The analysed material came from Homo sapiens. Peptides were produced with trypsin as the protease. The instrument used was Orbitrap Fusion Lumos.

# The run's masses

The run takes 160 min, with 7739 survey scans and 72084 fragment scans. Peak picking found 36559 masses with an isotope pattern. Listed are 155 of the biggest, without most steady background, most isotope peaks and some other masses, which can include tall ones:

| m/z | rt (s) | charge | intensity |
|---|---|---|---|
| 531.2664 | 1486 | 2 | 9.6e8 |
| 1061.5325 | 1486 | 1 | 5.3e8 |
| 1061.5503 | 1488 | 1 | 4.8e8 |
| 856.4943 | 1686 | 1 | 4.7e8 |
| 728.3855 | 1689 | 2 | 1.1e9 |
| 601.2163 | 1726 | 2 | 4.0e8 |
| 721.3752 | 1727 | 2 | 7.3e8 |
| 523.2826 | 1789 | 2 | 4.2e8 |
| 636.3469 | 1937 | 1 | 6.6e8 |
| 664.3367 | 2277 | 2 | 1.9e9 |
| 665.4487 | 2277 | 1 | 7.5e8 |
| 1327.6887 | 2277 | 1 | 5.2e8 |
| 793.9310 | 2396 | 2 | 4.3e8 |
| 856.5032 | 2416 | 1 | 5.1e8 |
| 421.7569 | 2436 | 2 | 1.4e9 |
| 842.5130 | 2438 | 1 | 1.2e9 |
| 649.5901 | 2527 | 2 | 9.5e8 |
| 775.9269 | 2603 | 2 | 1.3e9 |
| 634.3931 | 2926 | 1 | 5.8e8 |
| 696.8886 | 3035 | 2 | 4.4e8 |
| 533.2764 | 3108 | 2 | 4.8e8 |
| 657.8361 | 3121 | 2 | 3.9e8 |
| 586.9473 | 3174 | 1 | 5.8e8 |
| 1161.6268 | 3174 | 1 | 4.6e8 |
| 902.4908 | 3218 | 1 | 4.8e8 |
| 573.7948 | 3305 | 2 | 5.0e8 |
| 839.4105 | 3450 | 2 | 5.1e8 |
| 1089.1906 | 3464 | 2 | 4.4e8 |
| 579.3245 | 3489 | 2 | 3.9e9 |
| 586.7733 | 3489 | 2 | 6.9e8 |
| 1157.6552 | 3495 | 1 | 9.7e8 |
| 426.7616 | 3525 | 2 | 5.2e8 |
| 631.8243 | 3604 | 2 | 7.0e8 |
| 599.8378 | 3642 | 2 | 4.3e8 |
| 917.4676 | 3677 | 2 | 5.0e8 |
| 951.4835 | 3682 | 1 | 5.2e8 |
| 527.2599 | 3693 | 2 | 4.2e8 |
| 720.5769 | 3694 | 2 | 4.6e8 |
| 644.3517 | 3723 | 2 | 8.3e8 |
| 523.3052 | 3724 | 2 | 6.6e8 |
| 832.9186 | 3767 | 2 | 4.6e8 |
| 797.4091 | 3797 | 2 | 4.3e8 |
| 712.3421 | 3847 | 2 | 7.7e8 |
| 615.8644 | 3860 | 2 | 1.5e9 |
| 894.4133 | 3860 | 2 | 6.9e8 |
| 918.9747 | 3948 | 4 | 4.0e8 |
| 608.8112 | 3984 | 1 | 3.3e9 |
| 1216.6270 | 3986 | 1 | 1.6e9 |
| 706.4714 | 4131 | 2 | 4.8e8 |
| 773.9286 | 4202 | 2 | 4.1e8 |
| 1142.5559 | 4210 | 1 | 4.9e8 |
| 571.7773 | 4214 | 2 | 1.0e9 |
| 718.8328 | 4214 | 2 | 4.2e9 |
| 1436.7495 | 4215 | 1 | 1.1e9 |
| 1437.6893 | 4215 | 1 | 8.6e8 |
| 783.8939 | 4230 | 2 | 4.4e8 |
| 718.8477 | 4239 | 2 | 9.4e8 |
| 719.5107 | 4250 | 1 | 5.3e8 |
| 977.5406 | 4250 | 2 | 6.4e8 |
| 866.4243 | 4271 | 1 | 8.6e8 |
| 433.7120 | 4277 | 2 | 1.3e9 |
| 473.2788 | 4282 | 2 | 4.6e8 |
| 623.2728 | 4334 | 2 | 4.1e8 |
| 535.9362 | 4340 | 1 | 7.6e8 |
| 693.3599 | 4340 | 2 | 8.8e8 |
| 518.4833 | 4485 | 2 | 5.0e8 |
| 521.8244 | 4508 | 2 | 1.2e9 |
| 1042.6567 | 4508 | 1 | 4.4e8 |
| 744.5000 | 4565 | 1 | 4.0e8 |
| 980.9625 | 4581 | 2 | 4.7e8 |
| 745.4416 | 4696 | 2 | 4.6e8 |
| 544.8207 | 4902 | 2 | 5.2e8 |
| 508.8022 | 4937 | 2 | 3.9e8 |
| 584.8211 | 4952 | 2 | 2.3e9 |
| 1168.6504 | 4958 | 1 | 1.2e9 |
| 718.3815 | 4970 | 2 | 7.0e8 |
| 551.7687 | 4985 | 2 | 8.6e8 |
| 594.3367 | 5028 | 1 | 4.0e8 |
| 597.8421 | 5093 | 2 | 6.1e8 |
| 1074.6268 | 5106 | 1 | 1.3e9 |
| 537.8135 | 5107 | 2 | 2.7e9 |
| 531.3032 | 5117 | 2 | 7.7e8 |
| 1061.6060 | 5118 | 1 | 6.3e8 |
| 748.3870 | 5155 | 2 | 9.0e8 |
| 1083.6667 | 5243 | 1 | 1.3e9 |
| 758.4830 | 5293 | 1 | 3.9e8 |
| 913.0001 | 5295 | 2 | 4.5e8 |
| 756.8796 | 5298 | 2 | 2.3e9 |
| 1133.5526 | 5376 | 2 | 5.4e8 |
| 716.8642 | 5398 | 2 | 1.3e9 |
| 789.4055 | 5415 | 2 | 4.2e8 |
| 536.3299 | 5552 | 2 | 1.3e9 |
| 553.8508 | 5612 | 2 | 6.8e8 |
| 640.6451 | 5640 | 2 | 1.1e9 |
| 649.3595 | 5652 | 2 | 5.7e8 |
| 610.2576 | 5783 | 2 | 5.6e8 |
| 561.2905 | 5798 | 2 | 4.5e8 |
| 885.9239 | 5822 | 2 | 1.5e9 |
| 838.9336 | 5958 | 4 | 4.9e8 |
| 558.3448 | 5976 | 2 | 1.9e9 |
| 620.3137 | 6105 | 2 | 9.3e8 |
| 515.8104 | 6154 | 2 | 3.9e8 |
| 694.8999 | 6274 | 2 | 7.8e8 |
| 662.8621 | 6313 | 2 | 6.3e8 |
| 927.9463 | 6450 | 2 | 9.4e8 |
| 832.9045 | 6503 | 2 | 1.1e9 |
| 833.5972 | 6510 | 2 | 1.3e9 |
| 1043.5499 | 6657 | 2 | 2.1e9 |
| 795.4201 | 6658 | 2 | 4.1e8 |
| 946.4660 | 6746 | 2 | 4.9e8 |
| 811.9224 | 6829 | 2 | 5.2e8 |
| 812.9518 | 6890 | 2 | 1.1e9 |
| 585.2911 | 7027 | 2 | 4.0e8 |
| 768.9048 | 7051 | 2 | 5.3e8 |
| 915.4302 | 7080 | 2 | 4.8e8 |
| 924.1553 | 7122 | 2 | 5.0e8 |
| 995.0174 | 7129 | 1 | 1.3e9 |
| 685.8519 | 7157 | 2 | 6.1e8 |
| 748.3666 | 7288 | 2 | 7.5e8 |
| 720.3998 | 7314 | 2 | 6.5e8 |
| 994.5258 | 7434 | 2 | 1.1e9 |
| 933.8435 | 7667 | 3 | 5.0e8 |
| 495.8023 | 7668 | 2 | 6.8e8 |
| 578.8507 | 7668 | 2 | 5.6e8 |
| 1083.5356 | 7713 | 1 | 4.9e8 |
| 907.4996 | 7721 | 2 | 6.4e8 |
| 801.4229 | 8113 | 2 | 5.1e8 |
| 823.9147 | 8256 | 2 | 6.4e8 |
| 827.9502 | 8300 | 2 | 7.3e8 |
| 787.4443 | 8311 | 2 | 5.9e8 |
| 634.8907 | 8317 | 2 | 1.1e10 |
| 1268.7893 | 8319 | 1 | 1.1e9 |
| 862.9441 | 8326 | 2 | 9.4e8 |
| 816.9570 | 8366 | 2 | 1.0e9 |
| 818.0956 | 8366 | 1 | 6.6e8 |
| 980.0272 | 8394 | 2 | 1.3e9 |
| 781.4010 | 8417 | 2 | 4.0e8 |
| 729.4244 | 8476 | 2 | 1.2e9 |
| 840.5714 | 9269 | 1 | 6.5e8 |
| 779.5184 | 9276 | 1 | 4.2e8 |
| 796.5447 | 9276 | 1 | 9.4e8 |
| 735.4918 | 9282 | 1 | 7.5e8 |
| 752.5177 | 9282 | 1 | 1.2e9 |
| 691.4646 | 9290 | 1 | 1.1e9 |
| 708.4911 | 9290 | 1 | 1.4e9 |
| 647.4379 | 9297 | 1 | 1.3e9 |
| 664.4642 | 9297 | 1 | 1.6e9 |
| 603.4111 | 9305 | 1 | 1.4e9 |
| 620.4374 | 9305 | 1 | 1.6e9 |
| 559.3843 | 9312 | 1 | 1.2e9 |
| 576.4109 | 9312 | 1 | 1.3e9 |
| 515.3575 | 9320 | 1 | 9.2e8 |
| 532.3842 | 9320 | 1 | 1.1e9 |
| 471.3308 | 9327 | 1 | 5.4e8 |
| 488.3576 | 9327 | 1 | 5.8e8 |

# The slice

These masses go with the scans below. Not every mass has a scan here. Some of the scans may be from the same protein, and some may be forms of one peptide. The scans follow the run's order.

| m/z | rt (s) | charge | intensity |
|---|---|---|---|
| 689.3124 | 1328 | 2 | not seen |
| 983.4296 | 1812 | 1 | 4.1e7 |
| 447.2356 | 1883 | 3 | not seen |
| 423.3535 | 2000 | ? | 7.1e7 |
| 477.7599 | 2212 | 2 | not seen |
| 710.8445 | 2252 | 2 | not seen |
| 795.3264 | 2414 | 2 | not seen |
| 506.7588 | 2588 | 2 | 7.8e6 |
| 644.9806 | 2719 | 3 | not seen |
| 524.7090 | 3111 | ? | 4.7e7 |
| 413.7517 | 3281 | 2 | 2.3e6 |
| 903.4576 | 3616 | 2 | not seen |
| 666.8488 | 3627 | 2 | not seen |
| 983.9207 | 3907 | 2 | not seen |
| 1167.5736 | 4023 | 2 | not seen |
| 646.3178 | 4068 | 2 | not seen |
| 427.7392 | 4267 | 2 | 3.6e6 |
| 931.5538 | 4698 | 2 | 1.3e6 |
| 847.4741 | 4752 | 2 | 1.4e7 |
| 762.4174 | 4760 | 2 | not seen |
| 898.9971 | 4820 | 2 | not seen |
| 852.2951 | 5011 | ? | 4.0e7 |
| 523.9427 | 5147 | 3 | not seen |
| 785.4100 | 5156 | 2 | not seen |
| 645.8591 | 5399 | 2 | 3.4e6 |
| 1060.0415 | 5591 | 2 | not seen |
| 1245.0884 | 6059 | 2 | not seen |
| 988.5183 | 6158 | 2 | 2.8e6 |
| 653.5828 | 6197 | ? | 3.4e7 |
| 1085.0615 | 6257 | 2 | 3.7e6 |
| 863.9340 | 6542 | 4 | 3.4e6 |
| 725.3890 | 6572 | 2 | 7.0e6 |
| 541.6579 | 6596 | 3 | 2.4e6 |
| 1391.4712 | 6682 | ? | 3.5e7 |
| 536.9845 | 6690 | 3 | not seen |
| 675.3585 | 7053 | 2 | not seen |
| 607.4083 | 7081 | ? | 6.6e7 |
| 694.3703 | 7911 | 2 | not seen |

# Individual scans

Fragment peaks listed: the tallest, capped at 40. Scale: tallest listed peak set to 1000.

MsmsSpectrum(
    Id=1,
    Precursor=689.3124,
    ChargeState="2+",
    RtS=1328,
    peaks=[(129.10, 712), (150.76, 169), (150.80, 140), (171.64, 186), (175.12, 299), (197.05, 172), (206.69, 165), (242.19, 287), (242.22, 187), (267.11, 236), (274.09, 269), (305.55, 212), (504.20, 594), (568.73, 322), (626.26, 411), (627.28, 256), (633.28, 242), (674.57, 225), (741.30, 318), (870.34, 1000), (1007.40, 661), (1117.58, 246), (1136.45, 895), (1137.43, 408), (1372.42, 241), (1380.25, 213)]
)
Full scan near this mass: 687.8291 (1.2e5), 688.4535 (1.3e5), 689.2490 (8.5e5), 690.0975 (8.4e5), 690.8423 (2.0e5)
Possible peptides:
  LKEHEDYC(+57.02)GAR, 0.99
Protein: TRAF-type zinc finger domain-containing protein 1 (TRAFD1, O14545)
Identified fragments: 175.12 is y1, 741.30 is y6, 870.34 is y7, 1007.40 is y8, 504.20 is y8²⁺, 1136.45 is y9, 568.73 is y9²⁺, 242.19 is b2, 267.11 is int(EH)

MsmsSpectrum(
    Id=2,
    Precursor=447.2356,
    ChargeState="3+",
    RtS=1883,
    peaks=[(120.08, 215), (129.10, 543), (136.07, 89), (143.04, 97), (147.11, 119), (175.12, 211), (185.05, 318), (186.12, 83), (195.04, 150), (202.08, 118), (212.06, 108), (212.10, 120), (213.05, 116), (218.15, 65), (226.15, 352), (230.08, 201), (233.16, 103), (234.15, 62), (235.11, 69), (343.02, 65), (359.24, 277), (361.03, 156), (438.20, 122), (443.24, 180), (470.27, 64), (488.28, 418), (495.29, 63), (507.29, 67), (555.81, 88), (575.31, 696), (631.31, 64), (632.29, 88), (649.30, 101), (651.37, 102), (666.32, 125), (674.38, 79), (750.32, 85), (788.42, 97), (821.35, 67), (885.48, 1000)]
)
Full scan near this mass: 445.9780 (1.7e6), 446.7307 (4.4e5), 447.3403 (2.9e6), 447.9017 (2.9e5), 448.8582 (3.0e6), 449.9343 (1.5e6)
Possible peptides:
  DNPKPNVSEALR, 0.99
Protein: Alpha-ketoglutarate dehydrogenase component 4 (KGD4, P82909)
Identified fragments: 175.12 is y1, 359.24 is y3, 488.28 is y4, 575.31 is y5, 674.38 is y6, 788.42 is y7, 885.48 is y8, 443.24 is y8²⁺, 507.29 is y9²⁺, 555.81 is y10²⁺, 230.08 is b2, 666.32 is b6, 470.27 is y4-H2O, 212.06 is b2-H2O, 213.05 is b2-NH3, 438.20 is b4-NH3, 649.30 is b6-NH3, 202.08 is a2, 212.10 is int(NP), 226.15 is int(PK)

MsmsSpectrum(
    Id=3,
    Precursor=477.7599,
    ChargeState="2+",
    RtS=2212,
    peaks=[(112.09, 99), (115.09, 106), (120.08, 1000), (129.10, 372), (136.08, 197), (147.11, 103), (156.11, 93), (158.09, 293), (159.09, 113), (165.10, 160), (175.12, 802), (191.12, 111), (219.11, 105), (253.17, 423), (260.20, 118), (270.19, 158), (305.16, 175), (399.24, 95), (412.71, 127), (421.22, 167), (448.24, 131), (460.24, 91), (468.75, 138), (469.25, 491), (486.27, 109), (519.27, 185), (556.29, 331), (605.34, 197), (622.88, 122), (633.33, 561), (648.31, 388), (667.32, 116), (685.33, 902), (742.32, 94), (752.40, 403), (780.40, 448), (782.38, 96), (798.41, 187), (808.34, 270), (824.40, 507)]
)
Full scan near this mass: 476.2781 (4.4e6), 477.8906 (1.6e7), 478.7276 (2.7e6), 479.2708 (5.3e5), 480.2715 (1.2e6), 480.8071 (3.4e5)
Possible peptides:
  IRESFFR, 0.99
Protein: Cytochrome b-c1 complex subunit 8 (UQCRQ, O14949)
Identified fragments: 175.12 is y1, 469.25 is y3, 556.29 is y4, 685.33 is y5, 421.22 is y6²⁺, 270.19 is b2, 399.24 is b3, 486.27 is b4, 633.33 is b5, 780.40 is b6, 158.09 is y1-NH3, 305.16 is y2-NH3, 667.32 is y5-H2O, 824.40 is y6-NH3, 412.71 is y6-NH3²⁺, 253.17 is b2-NH3, 605.34 is a5, 752.40 is a6, 468.75 is precursor-H2O²⁺, 112.09 is R-NH3 immonium, 120.08 is F immonium

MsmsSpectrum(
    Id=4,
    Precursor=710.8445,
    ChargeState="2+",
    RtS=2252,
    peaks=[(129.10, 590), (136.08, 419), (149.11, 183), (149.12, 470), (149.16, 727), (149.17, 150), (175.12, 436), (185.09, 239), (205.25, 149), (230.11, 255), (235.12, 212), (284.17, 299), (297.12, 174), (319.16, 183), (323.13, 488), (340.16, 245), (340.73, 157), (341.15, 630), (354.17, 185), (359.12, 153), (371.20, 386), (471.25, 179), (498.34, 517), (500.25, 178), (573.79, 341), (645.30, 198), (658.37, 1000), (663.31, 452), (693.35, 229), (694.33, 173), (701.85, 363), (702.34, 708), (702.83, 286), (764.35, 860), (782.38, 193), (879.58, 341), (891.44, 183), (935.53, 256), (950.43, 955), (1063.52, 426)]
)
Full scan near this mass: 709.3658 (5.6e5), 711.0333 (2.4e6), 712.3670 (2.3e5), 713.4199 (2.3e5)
Possible peptides:
  QTQLWTYESHK, 0.99
Protein: Mitochondrial glutathione transporter SLC25A40 (SLC25A40, Q8TBP6)
Identified fragments: 284.17 is y2, 371.20 is y3, 500.25 is y4, 663.31 is y5, 764.35 is y6, 950.43 is y7, 1063.52 is y8, 230.11 is b2, 471.25 is b4, 129.10 is y1-H2O, 645.30 is y5-H2O, 340.16 is b3-H2O, 341.15 is b3-NH3, 701.85 is precursor-H2O²⁺, 702.34 is precursor-NH3²⁺, 136.08 is Y immonium

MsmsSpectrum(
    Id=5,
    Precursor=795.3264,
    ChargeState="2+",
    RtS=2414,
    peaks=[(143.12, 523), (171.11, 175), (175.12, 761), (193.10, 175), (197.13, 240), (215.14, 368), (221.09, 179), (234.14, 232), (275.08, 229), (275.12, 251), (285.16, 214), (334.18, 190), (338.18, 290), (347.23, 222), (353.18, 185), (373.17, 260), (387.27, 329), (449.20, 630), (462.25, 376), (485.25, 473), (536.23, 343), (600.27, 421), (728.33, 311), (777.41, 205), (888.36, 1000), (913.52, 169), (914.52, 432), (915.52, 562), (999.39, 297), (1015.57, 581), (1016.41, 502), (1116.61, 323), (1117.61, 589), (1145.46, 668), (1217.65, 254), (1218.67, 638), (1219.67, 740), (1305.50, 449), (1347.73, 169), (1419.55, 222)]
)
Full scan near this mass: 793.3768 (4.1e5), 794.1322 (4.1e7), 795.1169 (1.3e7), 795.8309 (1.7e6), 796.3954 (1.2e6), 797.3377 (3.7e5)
Possible peptides:
  GLNC(+57.02)EQC(+57.02)QDFYR, 0.99
Protein: Laminin subunit beta-2 (LAMB2, P55268)
Identified fragments: 175.12 is y1, 338.18 is y2, 485.25 is y3, 600.27 is y4, 728.33 is y5, 888.36 is y6, 1016.41 is y7, 1145.46 is y8, 1305.50 is y9, 1419.55 is y10, 171.11 is b2, 285.16 is b3, 999.39 is y7-NH3, 143.12 is a2, 275.08 is int(NC(+57.02))

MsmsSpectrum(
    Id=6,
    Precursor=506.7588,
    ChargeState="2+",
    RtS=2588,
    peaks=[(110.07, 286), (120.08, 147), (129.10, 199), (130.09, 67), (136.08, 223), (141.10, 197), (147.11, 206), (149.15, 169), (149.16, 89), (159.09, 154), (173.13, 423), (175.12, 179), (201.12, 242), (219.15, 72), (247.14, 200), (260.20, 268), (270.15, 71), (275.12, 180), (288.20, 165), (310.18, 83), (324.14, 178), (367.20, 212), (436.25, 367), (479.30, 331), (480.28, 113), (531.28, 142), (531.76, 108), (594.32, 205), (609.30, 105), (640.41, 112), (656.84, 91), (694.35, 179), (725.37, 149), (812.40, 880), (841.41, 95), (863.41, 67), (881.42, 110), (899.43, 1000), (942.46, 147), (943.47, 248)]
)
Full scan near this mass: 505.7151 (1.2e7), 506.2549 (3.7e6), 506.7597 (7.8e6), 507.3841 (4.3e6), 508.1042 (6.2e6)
Possible peptides:
  LSSMNLGYK, 0.99
Protein: Protein sel-1 homolog 3 (SEL1L3, Q68CR1)
Identified fragments: 147.11 is y1, 310.18 is y2, 367.20 is y3, 480.28 is y4, 594.32 is y5, 725.37 is y6, 812.40 is y7, 899.43 is y8, 201.12 is b2, 129.10 is y1-H2O, 130.09 is y1-NH3, 881.42 is y8-H2O, 270.15 is b3-H2O, 173.13 is a2, 136.08 is Y immonium

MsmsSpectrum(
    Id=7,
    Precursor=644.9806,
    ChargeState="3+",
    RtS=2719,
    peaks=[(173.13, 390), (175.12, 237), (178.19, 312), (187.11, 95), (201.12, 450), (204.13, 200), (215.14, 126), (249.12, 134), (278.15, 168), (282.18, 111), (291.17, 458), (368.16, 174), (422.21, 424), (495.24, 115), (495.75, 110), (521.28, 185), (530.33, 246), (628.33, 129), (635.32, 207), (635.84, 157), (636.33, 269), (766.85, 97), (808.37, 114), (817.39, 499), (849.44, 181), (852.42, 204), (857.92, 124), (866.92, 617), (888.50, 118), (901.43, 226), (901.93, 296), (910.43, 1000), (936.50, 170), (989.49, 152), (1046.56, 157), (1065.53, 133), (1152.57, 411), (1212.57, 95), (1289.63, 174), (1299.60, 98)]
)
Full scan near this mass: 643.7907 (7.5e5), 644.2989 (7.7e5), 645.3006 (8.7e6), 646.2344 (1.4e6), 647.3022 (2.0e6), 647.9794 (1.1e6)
Possible peptides:
  ISVTNEHSESTLNVMSGK, 0.99
Protein: Phosphatidylinositol 4-kinase alpha (PI4KA, P42356)
Identified fragments: 204.13 is y2, 291.17 is y3, 422.21 is y4, 521.28 is y5, 635.32 is y6, 849.44 is y8, 936.50 is y9, 1065.53 is y10, 1152.57 is y11, 1289.63 is y12, 766.85 is y14²⁺, 817.39 is y15²⁺, 866.92 is y16²⁺, 910.43 is y17²⁺, 201.12 is b2, 187.11 is y2-NH3, 808.37 is y15-H2O²⁺, 857.92 is y16-H2O²⁺, 901.43 is y17-H2O²⁺, 901.93 is y17-NH3²⁺, 282.18 is b3-H2O, 173.13 is a2, 215.14 is int(TL)

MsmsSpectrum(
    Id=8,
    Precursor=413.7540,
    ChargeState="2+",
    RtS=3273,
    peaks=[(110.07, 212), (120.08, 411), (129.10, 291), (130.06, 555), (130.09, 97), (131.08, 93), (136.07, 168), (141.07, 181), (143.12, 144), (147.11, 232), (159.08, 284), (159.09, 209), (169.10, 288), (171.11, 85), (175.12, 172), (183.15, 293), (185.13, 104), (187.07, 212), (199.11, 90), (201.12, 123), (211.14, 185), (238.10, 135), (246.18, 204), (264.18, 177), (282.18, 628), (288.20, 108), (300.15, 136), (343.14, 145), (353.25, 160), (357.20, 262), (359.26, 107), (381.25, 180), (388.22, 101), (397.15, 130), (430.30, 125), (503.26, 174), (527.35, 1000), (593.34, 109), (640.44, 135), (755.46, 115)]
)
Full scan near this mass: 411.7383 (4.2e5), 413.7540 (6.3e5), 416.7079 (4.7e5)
Possible peptides:
  ADIPALVK, 0.99
Protein: Hydroxyacid-oxoacid transhydrogenase, mitochondrial (ADHFE1, Q8IWW8)
Identified fragments: 147.11 is y1, 246.18 is y2, 359.26 is y3, 430.30 is y4, 527.35 is y5, 264.18 is y5²⁺, 640.44 is y6, 755.46 is y7, 187.07 is b2, 300.15 is b3, 129.10 is y1-H2O, 130.09 is y1-NH3, 159.08 is a2, 282.18 is int(IPA), 381.25 is int(PALV)

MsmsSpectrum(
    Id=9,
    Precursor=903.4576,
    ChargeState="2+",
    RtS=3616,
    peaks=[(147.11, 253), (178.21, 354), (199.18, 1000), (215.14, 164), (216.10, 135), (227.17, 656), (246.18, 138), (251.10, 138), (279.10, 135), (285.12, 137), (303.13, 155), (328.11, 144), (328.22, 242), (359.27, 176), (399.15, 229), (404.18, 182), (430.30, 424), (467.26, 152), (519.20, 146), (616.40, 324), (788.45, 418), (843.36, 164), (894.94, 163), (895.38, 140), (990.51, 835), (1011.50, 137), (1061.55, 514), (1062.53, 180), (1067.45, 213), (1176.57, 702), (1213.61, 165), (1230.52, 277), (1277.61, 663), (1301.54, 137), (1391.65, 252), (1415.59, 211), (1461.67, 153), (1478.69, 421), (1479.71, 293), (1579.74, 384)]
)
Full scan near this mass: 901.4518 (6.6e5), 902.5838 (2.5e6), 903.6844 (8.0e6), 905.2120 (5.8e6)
Possible peptides:
  LITSNTDASDGDSVALVK, 0.99
Protein: Golgin subfamily B member 1 (GOLGB1, Q14789)
Identified fragments: 147.11 is y1, 246.18 is y2, 359.27 is y3, 430.30 is y4, 616.40 is y6, 788.45 is y8, 990.51 is y10, 1061.55 is y11, 1176.57 is y12, 1277.61 is y13, 1391.65 is y14, 1478.69 is y15, 1579.74 is y16, 227.17 is b2, 328.22 is b3, 1461.67 is y15-NH3, 199.18 is a2, 894.94 is precursor-NH3²⁺, 215.14 is int(IT), 216.10 is int(NT), 285.12 is int(TSN-H2O), 303.13 is int(TSN), 404.18 is int(TSNT)
Another precursor seems to contribute: DYINAYSHTMSEYGR (2+), giving 279.10 is b2, 843.36 is y7, 1067.45 is y9, 1230.52 is y10, 1301.54 is y11, 1415.59 is y12

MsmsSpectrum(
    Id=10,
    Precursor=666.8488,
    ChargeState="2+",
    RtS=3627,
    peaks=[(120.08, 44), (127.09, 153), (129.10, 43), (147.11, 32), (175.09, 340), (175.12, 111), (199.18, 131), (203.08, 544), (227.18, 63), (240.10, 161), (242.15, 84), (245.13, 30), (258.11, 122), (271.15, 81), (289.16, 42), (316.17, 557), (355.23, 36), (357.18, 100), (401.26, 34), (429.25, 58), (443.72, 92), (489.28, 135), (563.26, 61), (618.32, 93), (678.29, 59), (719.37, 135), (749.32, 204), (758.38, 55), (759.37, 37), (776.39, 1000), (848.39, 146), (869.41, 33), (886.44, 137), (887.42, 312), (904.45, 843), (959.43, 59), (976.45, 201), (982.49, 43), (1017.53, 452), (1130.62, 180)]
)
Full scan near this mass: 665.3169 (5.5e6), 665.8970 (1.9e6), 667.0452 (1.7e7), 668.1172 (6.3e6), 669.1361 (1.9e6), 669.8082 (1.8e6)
Possible peptides:
  AMLLQGTESLNR, 0.99
Protein: Vesicle transport through interaction with t-SNAREs homolog 1B (VTI1B, Q9UEU0)
Identified fragments: 175.12 is y1, 289.16 is y2, 489.28 is y4, 618.32 is y5, 719.37 is y6, 776.39 is y7, 904.45 is y8, 1017.53 is y9, 1130.62 is y10, 203.08 is b2, 316.17 is b3, 429.25 is b4, 758.38 is y7-H2O, 886.44 is y8-H2O, 887.42 is y8-NH3, 443.72 is y8-H2O²⁺, 175.09 is a2, 401.26 is a4, 199.18 is int(LL-CO), 227.18 is int(LL), 242.15 is int(LQ), 245.13 is int(ML), 355.23 is int(LLQ)

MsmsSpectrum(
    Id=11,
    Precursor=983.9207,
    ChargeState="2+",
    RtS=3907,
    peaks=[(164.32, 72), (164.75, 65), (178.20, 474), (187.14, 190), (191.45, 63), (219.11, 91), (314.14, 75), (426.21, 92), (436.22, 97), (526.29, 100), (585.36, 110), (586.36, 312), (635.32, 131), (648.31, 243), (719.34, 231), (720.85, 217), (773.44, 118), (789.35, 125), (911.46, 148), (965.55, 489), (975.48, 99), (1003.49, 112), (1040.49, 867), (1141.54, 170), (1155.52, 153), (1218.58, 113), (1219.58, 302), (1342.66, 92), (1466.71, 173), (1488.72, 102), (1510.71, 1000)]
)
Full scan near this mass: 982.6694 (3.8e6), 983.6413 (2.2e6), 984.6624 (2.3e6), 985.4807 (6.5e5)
Possible peptides:
  YMTETWDPSHAPDNFR, 0.90
Protein: Solute carrier family 12 member 4 (SLC12A4, Q9UP95)
Identified fragments: 436.22 is y3, 648.31 is y5, 719.34 is y6, 1040.49 is y9, 1155.52 is y10

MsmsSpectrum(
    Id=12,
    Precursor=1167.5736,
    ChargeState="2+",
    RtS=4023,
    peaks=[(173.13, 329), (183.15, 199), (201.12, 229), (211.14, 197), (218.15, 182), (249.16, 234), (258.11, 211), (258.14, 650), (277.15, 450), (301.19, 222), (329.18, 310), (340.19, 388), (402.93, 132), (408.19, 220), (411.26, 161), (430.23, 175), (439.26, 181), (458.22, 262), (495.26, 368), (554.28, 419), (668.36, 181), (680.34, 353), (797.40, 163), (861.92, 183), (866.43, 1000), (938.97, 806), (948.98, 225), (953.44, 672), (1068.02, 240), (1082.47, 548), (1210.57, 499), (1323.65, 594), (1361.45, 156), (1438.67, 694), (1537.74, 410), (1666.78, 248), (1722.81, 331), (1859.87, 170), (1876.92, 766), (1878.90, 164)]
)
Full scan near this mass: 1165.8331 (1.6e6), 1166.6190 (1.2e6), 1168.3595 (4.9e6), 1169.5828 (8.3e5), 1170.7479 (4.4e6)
Possible peptides:
  SLGAEPLEVDLKESGEGQGGYAK, 0.99
Protein: NAD(P) transhydrogenase, mitochondrial (NNT, Q13423)
Identified fragments: 218.15 is y2, 495.26 is y5, 680.34 is y7, 953.44 is y10, 1082.47 is y11, 1210.57 is y12, 1323.65 is y13, 1438.67 is y14, 1537.74 is y15, 1666.78 is y16, 1876.92 is y18, 938.97 is y18²⁺, 201.12 is b2, 258.14 is b3, 329.18 is b4, 458.22 is b5, 668.36 is b7, 797.40 is b8, 1878.90 is b19-H2O, 173.13 is a2, 301.19 is a4, 430.23 is a5, 183.15 is int(PL-CO), 211.14 is int(PL), 340.19 is int(EPL), 439.26 is int(PLEV), 554.28 is int(PLEVD)

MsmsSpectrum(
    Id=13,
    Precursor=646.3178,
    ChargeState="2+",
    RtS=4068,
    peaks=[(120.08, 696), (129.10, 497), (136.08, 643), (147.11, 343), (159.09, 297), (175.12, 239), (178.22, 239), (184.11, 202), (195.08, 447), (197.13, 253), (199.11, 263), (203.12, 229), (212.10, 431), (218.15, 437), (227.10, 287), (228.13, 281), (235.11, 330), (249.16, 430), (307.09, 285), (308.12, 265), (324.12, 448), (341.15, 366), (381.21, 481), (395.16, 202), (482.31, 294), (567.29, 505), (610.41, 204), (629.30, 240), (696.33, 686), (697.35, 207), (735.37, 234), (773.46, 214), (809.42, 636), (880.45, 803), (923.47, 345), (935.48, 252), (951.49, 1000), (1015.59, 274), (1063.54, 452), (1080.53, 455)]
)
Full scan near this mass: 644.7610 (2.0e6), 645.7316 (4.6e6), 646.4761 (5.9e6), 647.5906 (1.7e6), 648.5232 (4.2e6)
Possible peptides:
  NPEAAIEWYAK, 0.99
Protein: Protein sel-1 homolog 3 (SEL1L3, Q68CR1)
Identified fragments: 147.11 is y1, 218.15 is y2, 381.21 is y3, 567.29 is y4, 696.33 is y5, 809.42 is y6, 880.45 is y7, 951.49 is y8, 1080.53 is y9, 212.10 is b2, 341.15 is b3, 129.10 is y1-H2O, 195.08 is b2-NH3, 324.12 is b3-NH3, 395.16 is b4-NH3, 184.11 is a2, 199.11 is int(PE-CO), 227.10 is int(PE), 235.11 is int(YA), 136.08 is Y immonium, 159.09 is W immonium

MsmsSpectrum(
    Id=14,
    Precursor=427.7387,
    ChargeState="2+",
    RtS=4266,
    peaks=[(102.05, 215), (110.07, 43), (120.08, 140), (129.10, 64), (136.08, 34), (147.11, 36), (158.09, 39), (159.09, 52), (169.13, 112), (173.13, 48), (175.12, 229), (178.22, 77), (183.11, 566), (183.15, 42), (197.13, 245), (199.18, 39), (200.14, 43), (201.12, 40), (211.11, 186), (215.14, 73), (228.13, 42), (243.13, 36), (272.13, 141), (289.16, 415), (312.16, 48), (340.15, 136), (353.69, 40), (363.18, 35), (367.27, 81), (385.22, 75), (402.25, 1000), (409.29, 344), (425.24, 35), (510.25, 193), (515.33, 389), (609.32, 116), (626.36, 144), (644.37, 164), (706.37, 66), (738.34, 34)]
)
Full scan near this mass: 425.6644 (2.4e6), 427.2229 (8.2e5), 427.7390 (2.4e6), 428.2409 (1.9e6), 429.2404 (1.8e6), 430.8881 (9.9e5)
Possible peptides:
  (-17.03)-QVEILGGR, 0.99
Protein: Protein FAM186B (FAM186B, Q8IYM0)
Identified fragments: 175.12 is y1, 289.16 is y3, 402.25 is y4, 515.33 is y5, 644.37 is y6, 211.11 is b2, 340.15 is b3, 158.09 is y1-NH3, 272.13 is y3-NH3, 385.22 is y4-NH3, 626.36 is y6-H2O, 183.11 is a2, 312.16 is a3, 215.14 is int(EI-CO), 228.13 is int(LGG), 243.13 is int(EI), 102.05 is E immonium

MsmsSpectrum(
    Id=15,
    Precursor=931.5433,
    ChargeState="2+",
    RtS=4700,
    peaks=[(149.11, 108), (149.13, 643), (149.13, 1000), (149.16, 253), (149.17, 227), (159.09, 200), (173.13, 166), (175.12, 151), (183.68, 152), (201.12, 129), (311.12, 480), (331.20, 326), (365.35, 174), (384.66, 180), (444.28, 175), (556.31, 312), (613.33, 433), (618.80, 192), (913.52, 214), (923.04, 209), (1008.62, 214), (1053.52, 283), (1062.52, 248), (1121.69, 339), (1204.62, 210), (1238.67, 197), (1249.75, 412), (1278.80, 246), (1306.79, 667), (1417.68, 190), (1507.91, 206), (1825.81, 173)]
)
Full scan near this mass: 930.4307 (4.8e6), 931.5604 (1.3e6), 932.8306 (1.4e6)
Possible peptides:
  TVLQRPLSLIQGPPGTGK, 0.90
Protein: Regulator of nonsense transcripts 1 (UPF1, Q92900)
Identified fragments: 556.31 is y6, 613.33 is y7, 201.12 is b2, 1008.62 is b9, 1121.69 is b10, 1249.75 is b11, 1306.79 is b12, 173.13 is a2, 923.04 is precursor-NH3²⁺

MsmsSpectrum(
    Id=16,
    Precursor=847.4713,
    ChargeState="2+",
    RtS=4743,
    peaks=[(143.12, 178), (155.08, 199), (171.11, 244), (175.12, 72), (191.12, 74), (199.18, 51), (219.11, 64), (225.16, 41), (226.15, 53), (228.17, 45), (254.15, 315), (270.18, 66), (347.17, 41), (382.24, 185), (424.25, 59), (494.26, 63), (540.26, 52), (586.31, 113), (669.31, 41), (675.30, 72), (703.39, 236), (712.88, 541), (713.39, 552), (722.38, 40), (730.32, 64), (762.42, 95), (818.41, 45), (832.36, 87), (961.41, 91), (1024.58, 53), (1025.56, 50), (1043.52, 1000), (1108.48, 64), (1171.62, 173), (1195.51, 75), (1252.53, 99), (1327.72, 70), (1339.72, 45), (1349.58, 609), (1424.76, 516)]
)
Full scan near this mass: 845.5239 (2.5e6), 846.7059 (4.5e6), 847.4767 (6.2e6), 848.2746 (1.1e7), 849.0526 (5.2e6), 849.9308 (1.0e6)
Possible peptides:
  AVVPGVKPQDWISAAR, 0.99
Protein: Endoplasmic reticulum membrane protein complex subunit 7 (EMC7, Q9NPA0)
Identified fragments: 175.12 is y1, 703.39 is y6, 818.41 is y7, 1043.52 is y9, 1171.62 is y10, 586.31 is y10²⁺, 1327.72 is y12, 1424.76 is y13, 712.88 is y13²⁺, 762.42 is y14²⁺, 171.11 is b2, 270.18 is b3, 424.25 is b5, 143.12 is a2, 155.08 is int(PG), 226.15 is int(KP), 228.17 is int(VK), 254.15 is int(VPG), 382.24 is int(PGVK), 713.39 is y13²⁺+i
Another precursor seems to contribute: FAQPGSFEYEYAMR (2+), giving 219.11 is b2, 347.17 is b3, 540.26 is y4, 669.31 is y5, 832.36 is y6, 961.41 is y7, 1108.48 is y8, 1195.51 is y9, 1252.53 is y10, 1349.58 is y11

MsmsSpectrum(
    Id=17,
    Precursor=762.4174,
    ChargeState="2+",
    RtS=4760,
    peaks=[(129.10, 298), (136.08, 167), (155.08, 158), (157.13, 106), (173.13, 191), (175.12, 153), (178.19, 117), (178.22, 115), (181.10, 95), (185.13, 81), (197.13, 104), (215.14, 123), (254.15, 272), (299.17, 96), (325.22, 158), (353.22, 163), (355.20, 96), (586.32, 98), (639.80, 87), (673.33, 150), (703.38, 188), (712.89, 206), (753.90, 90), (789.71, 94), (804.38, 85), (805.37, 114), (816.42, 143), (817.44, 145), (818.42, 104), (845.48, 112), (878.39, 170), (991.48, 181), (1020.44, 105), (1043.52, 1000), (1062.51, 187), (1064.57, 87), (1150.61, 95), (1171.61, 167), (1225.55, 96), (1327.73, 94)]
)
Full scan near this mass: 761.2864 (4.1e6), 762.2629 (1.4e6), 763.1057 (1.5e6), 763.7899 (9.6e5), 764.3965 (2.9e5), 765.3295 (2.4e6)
Compared with scan 16, the neutral mass is about 170.11 Da lighter. Shared peaks include that scan's y1, y6, y7, y9, y10, y10²⁺, y12 and y13²⁺. Moved by the same mass: that scan's b5 to 254.15 (b3 here).
Possible peptides:
  VPGVKPQDWISAAR, 0.99
Protein: Endoplasmic reticulum membrane protein complex subunit 7 (EMC7, Q9NPA0)
Identified fragments: 175.12 is y1, 703.38 is y6, 818.42 is y7, 1043.52 is y9, 1171.61 is y10, 586.32 is y10²⁺, 1327.73 is y12, 712.89 is y13²⁺, 197.13 is b2, 254.15 is b3, 353.22 is b4, 325.22 is a4, 753.90 is precursor-NH3²⁺, 155.08 is int(PG)

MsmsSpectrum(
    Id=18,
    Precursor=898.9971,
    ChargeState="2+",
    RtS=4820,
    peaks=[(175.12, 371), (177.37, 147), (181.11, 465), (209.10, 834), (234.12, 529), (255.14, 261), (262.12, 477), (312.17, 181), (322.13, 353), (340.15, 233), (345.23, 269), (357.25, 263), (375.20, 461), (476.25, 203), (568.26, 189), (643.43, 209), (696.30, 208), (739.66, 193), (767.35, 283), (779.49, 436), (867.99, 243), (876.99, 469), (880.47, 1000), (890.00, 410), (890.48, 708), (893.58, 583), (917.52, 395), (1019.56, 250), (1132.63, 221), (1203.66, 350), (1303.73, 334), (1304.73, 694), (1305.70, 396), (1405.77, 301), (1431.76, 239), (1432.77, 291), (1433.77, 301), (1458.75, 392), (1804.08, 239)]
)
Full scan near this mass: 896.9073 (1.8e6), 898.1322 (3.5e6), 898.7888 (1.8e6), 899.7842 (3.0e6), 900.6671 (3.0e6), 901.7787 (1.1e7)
Possible peptides:
  NFLTTAIRPHGIFGPR, 0.90
Protein: Sterol-4-alpha-carboxylate 3-dehydrogenase, decarboxylating (NSDHL, Q15738)
Identified fragments: 175.12 is y1, 880.47 is y8, 262.12 is b2, 375.20 is b3, 476.25 is b4, 917.52 is b8, 255.14 is y2-NH3, 312.17 is y3-NH3, 1019.56 is y9-NH3, 1132.63 is y10-NH3, 1203.66 is y11-NH3, 1405.77 is y13-NH3, 1303.73 is b12-H2O, 1304.73 is b12-NH3, 234.12 is a2, 890.00 is precursor-H2O²⁺, 890.48 is precursor-NH3²⁺

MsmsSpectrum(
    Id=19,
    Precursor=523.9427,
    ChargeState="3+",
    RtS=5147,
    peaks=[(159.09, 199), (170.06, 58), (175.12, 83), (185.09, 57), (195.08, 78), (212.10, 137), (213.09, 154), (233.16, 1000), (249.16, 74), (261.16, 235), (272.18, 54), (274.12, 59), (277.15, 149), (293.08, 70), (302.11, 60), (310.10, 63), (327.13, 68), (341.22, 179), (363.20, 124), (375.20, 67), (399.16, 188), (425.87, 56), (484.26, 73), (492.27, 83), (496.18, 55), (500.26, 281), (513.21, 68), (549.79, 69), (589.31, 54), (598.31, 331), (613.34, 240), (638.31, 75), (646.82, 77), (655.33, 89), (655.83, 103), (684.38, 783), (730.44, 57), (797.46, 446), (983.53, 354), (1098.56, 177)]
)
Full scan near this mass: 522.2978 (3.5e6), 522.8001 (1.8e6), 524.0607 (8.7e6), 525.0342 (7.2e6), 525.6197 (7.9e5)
Possible peptides:
  FINPDWIALHTSR, 0.99
Protein: Dolichyl pyrophosphate Man9GlcNAc2 alpha-1,3-glucosyltransferase (ALG6, Q9Y672)
Identified fragments: 175.12 is y1, 363.20 is y3, 500.26 is y4, 613.34 is y5, 684.38 is y6, 797.46 is y7, 983.53 is y8, 492.27 is y8²⁺, 1098.56 is y9, 549.79 is y9²⁺, 598.31 is y10²⁺, 655.33 is y11²⁺, 261.16 is b2, 375.20 is b3, 589.31 is y10-H2O²⁺, 646.82 is y11-NH3²⁺, 233.16 is a2, 185.09 is int(PD-CO), 212.10 is int(NP), 213.09 is int(PD), 274.12 is int(DW-CO), 302.11 is int(DW), 327.13 is int(NPD), 399.16 is int(PDW), 513.21 is int(NPDW), 159.09 is W immonium, 655.83 is y11²⁺+i

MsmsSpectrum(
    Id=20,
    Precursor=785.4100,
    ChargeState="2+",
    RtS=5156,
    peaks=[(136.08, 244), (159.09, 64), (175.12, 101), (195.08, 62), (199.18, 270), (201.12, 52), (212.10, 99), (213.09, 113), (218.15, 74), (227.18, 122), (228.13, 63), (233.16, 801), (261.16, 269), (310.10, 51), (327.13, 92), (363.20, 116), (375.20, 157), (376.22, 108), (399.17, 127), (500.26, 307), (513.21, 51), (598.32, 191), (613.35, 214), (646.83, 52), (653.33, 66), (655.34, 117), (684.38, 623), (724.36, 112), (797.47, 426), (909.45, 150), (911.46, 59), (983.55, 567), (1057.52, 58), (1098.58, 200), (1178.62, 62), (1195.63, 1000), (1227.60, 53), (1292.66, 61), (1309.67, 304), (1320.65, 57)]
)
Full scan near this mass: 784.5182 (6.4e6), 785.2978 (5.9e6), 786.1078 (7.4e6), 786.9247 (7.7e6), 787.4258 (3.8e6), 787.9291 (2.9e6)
The same neutral mass as scan 19, in a different charge state and at about the same time. Recurring here: that scan's y4, y5, y6, y7, y8, y9, y10²⁺ and y11²⁺.
Possible peptides:
  FINPDWIALHTSR, 0.99
Protein: Dolichyl pyrophosphate Man9GlcNAc2 alpha-1,3-glucosyltransferase (ALG6, Q9Y672)
Identified fragments: 175.12 is y1, 363.20 is y3, 500.26 is y4, 613.35 is y5, 684.38 is y6, 797.47 is y7, 983.55 is y8, 1098.58 is y9, 1195.63 is y10, 598.32 is y10²⁺, 1309.67 is y11, 655.34 is y11²⁺, 261.16 is b2, 375.20 is b3, 1292.66 is y11-NH3, 646.83 is y11-NH3²⁺, 233.16 is a2, 212.10 is int(NP), 213.09 is int(PD), 228.13 is int(IN), 327.13 is int(NPD), 399.17 is int(PDW), 513.21 is int(NPDW), 159.09 is W immonium

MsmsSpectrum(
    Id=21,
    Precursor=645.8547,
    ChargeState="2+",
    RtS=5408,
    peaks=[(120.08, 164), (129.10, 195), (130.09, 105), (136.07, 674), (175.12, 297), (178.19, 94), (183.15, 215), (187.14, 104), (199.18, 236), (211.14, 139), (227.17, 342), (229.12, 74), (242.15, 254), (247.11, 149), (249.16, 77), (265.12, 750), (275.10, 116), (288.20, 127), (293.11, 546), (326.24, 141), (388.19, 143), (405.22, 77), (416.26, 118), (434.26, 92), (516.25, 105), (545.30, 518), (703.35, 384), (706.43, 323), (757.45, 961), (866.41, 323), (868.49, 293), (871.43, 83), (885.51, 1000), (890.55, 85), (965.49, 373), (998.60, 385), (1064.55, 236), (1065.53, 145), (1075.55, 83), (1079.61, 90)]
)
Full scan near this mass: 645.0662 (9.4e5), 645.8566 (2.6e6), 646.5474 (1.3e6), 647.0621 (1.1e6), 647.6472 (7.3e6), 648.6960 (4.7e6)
Possible peptides:
  EYIQLVEQLR, 0.99
Protein: Very low-density lipoprotein receptor (VLDLR, P98155)
Identified fragments: 175.12 is y1, 288.20 is y2, 416.26 is y3, 545.30 is y4, 757.45 is y6, 885.51 is y7, 998.60 is y8, 293.11 is b2, 868.49 is y7-NH3, 434.26 is y7-H2O²⁺, 275.10 is b2-H2O, 388.19 is b3-H2O, 516.25 is b4-H2O, 265.12 is a2, 229.12 is int(VE), 242.15 is int(IQ), 405.22 is int(YIQ), 136.07 is Y immonium

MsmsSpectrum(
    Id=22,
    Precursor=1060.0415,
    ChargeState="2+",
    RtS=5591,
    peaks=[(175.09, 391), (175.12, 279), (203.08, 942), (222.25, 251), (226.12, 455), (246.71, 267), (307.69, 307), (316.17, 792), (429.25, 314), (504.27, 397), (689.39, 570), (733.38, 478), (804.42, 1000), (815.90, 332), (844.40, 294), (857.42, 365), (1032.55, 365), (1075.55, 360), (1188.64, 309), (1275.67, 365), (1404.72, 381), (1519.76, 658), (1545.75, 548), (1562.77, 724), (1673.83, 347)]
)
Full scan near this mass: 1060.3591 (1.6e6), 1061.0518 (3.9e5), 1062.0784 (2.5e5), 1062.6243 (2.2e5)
Compared with scan 10, this peptide measures about 786.39 Da heavier. The peaks in common include scan 10's b2, b3, b4 and y1. Moved by the same mass: scan 10's y2 to 1075.55 (y9 here), y4 to 1275.67 (y11 here), y5 to 1404.72 (y12 here), y7 to 1562.77 (y14 here).
Possible peptides:
  AMLLQGTESLNR(+0.98)ATQSIER, 0.99
Protein: Vesicle transport through interaction with t-SNAREs homolog 1B (VTI1B, Q9UEU0)
Identified fragments: 175.12 is y1, 504.27 is y4, 733.38 is y6, 804.42 is y7, 1075.55 is y9, 1188.64 is y10, 1275.67 is y11, 1404.72 is y12, 1562.77 is y14, 203.08 is b2, 316.17 is b3, 429.25 is b4, 1545.75 is y14-NH3, 1673.83 is y15-NH3, 175.09 is a2

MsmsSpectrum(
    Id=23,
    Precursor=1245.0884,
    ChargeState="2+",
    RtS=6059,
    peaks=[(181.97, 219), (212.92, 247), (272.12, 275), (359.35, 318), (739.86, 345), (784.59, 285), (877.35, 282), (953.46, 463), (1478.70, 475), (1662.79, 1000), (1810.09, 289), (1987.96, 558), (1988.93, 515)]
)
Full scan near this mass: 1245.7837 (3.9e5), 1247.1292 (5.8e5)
Possible peptides:
  AAEMVPDLPSPPMEAPAPASNPSGR, 0.60
Protein: TOM1-like protein 2 (TOM1L2, Q6ZVM7), if the peptide is right
Identified fragments: 953.46 is y10, 1478.70 is y15, 739.86 is y15²⁺, 1662.79 is y17, 1987.96 is y20, 272.12 is b3

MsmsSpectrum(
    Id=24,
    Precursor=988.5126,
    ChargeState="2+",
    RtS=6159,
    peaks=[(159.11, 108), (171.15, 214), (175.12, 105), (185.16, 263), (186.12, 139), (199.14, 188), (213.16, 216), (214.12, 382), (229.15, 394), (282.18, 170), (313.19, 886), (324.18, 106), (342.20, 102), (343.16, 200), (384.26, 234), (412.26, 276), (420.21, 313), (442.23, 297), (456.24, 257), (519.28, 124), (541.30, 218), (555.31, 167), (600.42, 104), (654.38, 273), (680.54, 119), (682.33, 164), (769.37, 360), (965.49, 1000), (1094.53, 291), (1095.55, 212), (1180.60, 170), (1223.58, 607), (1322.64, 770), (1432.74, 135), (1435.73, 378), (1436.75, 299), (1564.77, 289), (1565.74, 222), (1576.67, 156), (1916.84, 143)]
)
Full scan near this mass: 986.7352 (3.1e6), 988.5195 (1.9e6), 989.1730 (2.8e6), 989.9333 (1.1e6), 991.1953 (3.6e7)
Possible peptides:
  VVNVEIVEEPVSYVSGEK, 0.99
Protein: Synemin (SYNM, O15061)
Identified fragments: 420.21 is y4, 519.28 is y5, 682.33 is y6, 769.37 is y7, 965.49 is y9, 1094.53 is y10, 1223.58 is y11, 1322.64 is y12, 1435.73 is y13, 1564.77 is y14, 199.14 is b2, 313.19 is b3, 412.26 is b4, 541.30 is b5, 654.38 is b6, 171.15 is a2, 384.26 is a4, 185.16 is int(IV-CO), 186.12 is int(VN-CO), 213.16 is int(IV), 214.12 is int(VN), 342.20 is int(VEI), 343.16 is int(NVE), 442.23 is int(VNVE), 456.24 is int(NVEI)

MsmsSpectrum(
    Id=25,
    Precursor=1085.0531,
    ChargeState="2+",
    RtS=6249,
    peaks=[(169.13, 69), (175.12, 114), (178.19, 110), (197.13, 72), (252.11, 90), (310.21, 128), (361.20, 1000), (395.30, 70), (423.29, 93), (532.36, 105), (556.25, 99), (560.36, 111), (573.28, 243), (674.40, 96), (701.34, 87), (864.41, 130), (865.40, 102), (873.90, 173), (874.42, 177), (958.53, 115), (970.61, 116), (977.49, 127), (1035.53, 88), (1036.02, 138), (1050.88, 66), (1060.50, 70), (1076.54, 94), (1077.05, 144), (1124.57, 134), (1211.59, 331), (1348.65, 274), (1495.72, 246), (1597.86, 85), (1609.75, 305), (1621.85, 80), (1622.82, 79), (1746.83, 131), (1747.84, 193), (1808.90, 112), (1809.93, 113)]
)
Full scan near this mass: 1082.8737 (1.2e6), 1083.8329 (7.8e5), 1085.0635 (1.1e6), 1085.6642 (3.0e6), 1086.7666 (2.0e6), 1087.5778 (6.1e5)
Possible peptides:
  VPLLHNFHSFLYQPDWR, 0.99
Protein: Squalene synthase (FDFT1, P37268)
Identified fragments: 175.12 is y1, 361.20 is y2, 573.28 is y4, 701.34 is y5, 864.41 is y6, 977.49 is y7, 1124.57 is y8, 1211.59 is y9, 1348.65 is y10, 1495.72 is y11, 1609.75 is y12, 1746.83 is y13, 873.90 is y13²⁺, 1035.53 is y16²⁺, 197.13 is b2, 310.21 is b3, 423.29 is b4, 560.36 is b5, 674.40 is b6, 958.53 is b8, 1808.90 is b15, 556.25 is y4-NH3, 865.40 is y13-NH3²⁺, 169.13 is a2, 395.30 is a4, 532.36 is a5, 1076.54 is precursor-NH3²⁺, 252.11 is int(HN), 1077.05 is precursor-NH3²⁺+i, 1747.84 is y13+i

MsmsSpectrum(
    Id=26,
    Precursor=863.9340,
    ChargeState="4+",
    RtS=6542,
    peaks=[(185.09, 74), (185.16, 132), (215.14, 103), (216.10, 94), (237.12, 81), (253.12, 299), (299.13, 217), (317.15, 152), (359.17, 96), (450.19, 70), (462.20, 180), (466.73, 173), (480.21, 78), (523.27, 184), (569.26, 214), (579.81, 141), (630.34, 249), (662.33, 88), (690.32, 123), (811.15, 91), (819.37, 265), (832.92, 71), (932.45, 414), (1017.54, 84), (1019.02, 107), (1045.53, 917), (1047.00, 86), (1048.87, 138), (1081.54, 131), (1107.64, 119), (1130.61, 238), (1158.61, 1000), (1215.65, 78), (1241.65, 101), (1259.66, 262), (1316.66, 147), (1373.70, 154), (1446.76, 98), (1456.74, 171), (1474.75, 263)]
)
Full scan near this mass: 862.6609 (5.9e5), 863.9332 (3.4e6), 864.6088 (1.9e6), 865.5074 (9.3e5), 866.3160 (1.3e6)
Possible peptides: no reliable match

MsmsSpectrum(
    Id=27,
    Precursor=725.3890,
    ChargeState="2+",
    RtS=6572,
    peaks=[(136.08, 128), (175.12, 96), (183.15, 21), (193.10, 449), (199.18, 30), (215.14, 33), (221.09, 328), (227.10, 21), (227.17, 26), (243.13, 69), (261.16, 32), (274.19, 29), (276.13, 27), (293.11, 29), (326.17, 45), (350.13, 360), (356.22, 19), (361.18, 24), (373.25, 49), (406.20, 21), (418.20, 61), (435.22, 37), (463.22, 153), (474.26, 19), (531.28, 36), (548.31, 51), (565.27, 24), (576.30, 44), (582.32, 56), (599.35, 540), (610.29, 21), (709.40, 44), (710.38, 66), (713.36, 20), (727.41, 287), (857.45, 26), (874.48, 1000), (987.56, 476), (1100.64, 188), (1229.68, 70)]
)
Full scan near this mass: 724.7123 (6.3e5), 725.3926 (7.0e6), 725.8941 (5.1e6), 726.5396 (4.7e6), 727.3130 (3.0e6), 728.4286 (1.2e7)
Possible peptides:
  GYELLFQPEVVR, 0.99
Protein: Catenin delta-1 (CTNND1, O60716)
Identified fragments: 175.12 is y1, 274.19 is y2, 373.25 is y3, 599.35 is y5, 727.41 is y6, 874.48 is y7, 987.56 is y8, 1100.64 is y9, 1229.68 is y10, 221.09 is b2, 350.13 is b3, 463.22 is b4, 576.30 is b5, 582.32 is y5-NH3, 709.40 is y6-H2O, 710.38 is y6-NH3, 857.45 is y7-NH3, 193.10 is a2, 435.22 is a4, 548.31 is a5, 199.18 is int(LL-CO), 215.14 is int(EL-CO), 227.10 is int(PE), 227.17 is int(LL), 243.13 is int(EL), 261.16 is int(LF), 276.13 is int(FQ), 293.11 is int(YE), 326.17 is int(PEV), 406.20 is int(YEL), 136.08 is Y immonium

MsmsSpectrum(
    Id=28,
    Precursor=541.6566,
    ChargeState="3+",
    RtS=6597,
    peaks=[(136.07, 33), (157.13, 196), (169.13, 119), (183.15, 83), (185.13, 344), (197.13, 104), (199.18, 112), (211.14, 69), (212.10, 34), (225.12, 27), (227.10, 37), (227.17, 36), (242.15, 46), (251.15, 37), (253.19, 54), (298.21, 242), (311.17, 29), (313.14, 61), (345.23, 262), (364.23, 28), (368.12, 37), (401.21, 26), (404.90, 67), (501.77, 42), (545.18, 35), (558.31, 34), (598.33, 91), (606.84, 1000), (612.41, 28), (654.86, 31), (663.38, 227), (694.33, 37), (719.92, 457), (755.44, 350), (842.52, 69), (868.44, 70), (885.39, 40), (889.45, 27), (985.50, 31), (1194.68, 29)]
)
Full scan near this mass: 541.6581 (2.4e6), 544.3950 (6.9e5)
Possible peptides:
  IALLPLLQAETDR(+14.02)R, 0.80
  IALLPLLQAETDRR(+14.02), 0.10
The peaks do not settle the modification site.
Protein: NADH dehydrogenase [ubiquinone] 1 alpha subcomplex subunit 13 (NDUFA13, Q9P0J0)
Identified fragments (best match): 345.23 is y2, 889.45 is y7, 501.77 is y8²⁺, 558.31 is y9²⁺, 606.84 is y10²⁺, 663.38 is y11²⁺, 719.92 is y12²⁺, 755.44 is y13²⁺, 185.13 is b2, 298.21 is b3, 985.50 is y8-NH3, 598.33 is y10-NH3²⁺, 654.86 is y11-NH3²⁺, 157.13 is a2, 183.15 is int(LP-CO), 199.18 is int(LL-CO), 211.14 is int(LP), 227.17 is int(LL), 242.15 is int(LQ)

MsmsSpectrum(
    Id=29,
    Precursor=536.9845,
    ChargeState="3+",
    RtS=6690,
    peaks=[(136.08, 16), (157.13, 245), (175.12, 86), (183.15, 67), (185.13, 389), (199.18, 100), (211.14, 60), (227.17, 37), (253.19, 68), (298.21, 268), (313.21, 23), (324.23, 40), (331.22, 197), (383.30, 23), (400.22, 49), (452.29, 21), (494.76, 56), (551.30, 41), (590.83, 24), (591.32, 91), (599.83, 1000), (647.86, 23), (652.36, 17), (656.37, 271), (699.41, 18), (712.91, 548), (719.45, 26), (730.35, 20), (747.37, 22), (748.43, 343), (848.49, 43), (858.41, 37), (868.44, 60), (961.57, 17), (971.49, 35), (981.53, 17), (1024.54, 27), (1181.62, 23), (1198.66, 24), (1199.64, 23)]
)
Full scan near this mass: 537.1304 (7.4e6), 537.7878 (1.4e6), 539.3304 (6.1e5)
Possible peptides:
  IALLPLLQAETDRR, 0.99
Protein: NADH dehydrogenase [ubiquinone] 1 alpha subcomplex subunit 13 (NDUFA13, Q9P0J0)
Identified fragments: 175.12 is y1, 331.22 is y2, 747.37 is y6, 494.76 is y8²⁺, 551.30 is y9²⁺, 1198.66 is y10, 599.83 is y10²⁺, 656.37 is y11²⁺, 712.91 is y12²⁺, 748.43 is y13²⁺, 185.13 is b2, 298.21 is b3, 313.21 is y2-H2O, 730.35 is y6-NH3, 858.41 is y7-NH3, 971.49 is y8-NH3, 1181.62 is y10-NH3, 590.83 is y10-H2O²⁺, 591.32 is y10-NH3²⁺, 647.86 is y11-NH3²⁺, 157.13 is a2, 183.15 is int(LP-CO), 199.18 is int(LL-CO), 211.14 is int(LP), 227.17 is int(LL), 324.23 is int(LLP), 452.29 is int(PLLQ), 652.36 is int(PLLQAE)

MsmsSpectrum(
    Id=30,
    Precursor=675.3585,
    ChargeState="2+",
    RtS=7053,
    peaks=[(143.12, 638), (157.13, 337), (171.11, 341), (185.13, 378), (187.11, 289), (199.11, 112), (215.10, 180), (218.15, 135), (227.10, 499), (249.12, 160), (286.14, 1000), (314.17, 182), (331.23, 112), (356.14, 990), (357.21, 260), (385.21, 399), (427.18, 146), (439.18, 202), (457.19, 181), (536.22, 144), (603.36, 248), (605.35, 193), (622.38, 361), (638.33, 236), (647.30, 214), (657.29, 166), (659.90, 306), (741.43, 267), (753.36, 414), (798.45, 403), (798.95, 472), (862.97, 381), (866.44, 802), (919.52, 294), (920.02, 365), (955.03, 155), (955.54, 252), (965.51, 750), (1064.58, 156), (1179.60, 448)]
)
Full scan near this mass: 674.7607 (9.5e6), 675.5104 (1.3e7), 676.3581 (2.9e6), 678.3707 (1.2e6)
Possible peptides:
  AVDVVLDC(+57.02)FLAK, 0.99
Protein: Tapasin-related protein (TAPBPL, Q9BX59)
Identified fragments: 218.15 is y2, 331.23 is y3, 638.33 is y5, 753.36 is y6, 866.44 is y7, 965.51 is y8, 1064.58 is y9, 1179.60 is y10, 171.11 is b2, 286.14 is b3, 385.21 is b4, 143.12 is a2, 357.21 is a4, 157.13 is int(LA-CO), 185.13 is int(LA), 187.11 is int(VD-CO), 215.10 is int(VD), 314.17 is int(VDV), 536.22 is int(LDC(+57.02)F)

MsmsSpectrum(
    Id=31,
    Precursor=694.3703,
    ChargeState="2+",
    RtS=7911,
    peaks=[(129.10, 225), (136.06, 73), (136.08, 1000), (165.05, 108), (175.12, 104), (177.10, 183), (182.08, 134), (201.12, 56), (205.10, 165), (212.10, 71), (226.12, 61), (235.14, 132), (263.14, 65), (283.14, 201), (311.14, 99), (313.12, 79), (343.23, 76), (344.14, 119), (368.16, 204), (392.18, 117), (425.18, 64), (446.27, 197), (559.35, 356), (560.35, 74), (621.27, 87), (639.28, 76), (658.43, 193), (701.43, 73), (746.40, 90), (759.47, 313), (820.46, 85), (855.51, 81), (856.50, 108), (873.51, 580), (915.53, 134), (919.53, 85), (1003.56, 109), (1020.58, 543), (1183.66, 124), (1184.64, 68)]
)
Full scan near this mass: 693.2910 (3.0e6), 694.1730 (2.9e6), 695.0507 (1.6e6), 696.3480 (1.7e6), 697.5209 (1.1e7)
Possible peptides:
  GFYFNTVLSLAR, 0.99
Protein: Phosphatidylinositol 4-kinase alpha (PI4KA, P42356)
Identified fragments: 175.12 is y1, 446.27 is y4, 559.35 is y5, 658.43 is y6, 759.47 is y7, 873.51 is y8, 1020.58 is y9, 1183.66 is y10, 205.10 is b2, 368.16 is b3, 855.51 is y8-H2O, 856.50 is y8-NH3, 1003.56 is y9-NH3, 177.10 is a2, 201.12 is int(TV), 283.14 is int(FY-CO), 311.14 is int(FY), 425.18 is int(YFN), 136.08 is Y immonium

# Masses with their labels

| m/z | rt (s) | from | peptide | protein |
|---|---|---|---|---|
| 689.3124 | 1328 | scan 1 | LKEHEDYC(+57.02)GAR | TRAFD1 |
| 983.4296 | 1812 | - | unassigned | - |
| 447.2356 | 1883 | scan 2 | DNPKPNVSEALR | KGD4 |
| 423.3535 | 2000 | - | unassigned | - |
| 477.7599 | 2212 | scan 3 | IRESFFR | UQCRQ |
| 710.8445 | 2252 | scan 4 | QTQLWTYESHK | SLC25A40 |
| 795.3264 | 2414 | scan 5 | GLNC(+57.02)EQC(+57.02)QDFYR | LAMB2 |
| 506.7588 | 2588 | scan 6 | LSSMNLGYK | SEL1L3 |
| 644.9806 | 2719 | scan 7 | ISVTNEHSESTLNVMSGK | PI4KA |
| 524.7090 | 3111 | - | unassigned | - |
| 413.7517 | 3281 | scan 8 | ADIPALVK | ADHFE1 |
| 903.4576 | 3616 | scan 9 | LITSNTDASDGDSVALVK | GOLGB1 |
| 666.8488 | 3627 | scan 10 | AMLLQGTESLNR | VTI1B |
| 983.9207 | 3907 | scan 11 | YMTETWDPSHAPDNFR | SLC12A4 |
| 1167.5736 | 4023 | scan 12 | SLGAEPLEVDLKESGEGQGGYAK | NNT |
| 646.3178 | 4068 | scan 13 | NPEAAIEWYAK | SEL1L3 |
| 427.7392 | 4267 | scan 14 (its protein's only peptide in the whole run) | (-17.03)-QVEILGGR | FAM186B (rests on one peptide) |
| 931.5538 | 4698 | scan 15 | TVLQRPLSLIQGPPGTGK | UPF1 |
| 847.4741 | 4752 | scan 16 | AVVPGVKPQDWISAAR | EMC7 |
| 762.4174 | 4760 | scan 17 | VPGVKPQDWISAAR | EMC7 |
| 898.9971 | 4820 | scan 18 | NFLTTAIRPHGIFGPR | NSDHL |
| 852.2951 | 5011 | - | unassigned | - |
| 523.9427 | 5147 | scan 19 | FINPDWIALHTSR | ALG6 |
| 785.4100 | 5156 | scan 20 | FINPDWIALHTSR | ALG6 |
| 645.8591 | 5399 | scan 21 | EYIQLVEQLR | VLDLR |
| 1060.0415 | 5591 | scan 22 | AMLLQGTESLNR(+0.98)ATQSIER | VTI1B |
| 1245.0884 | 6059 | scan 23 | AAEMVPDLPSPPMEAPAPASNPSGR (uncertain) | TOM1L2, if the peptide is right |
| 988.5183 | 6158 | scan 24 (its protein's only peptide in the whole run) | VVNVEIVEEPVSYVSGEK | SYNM (rests on one peptide) |
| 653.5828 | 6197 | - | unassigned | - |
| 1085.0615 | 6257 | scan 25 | VPLLHNFHSFLYQPDWR | FDFT1 |
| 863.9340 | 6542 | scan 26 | unassigned | - |
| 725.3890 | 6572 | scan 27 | GYELLFQPEVVR | CTNND1 |
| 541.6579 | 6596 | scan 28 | IALLPLLQAETDR(+14.02)R (site uncertain) | NDUFA13 |
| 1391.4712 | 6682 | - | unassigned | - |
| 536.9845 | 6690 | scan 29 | IALLPLLQAETDRR | NDUFA13 |
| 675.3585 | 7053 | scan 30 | AVDVVLDC(+57.02)FLAK | TAPBPL |
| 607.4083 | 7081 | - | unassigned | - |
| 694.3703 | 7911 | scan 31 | GFYFNTVLSLAR | PI4KA |

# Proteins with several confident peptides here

- Scans 6 and 13: 2 peptides of Protein sel-1 homolog 3 (SEL1L3, Q68CR1). These scans cover residues 607-615 and 709-719 of its 1132 residues.
- Scans 7 and 31: 2 peptides of Phosphatidylinositol 4-kinase alpha (PI4KA, P42356). These scans cover residues 29-40 and 538-555 of its 2102 residues.
- Scans 10 and 22: 2 peptides of Vesicle transport through interaction with t-SNAREs homolog 1B (VTI1B, Q9UEU0). These scans cover residues 130-148 of its 232 residues.
- Scans 16 and 17: 2 peptides of Endoplasmic reticulum membrane protein complex subunit 7 (EMC7, Q9NPA0). These scans cover residues 51-66 of its 242 residues.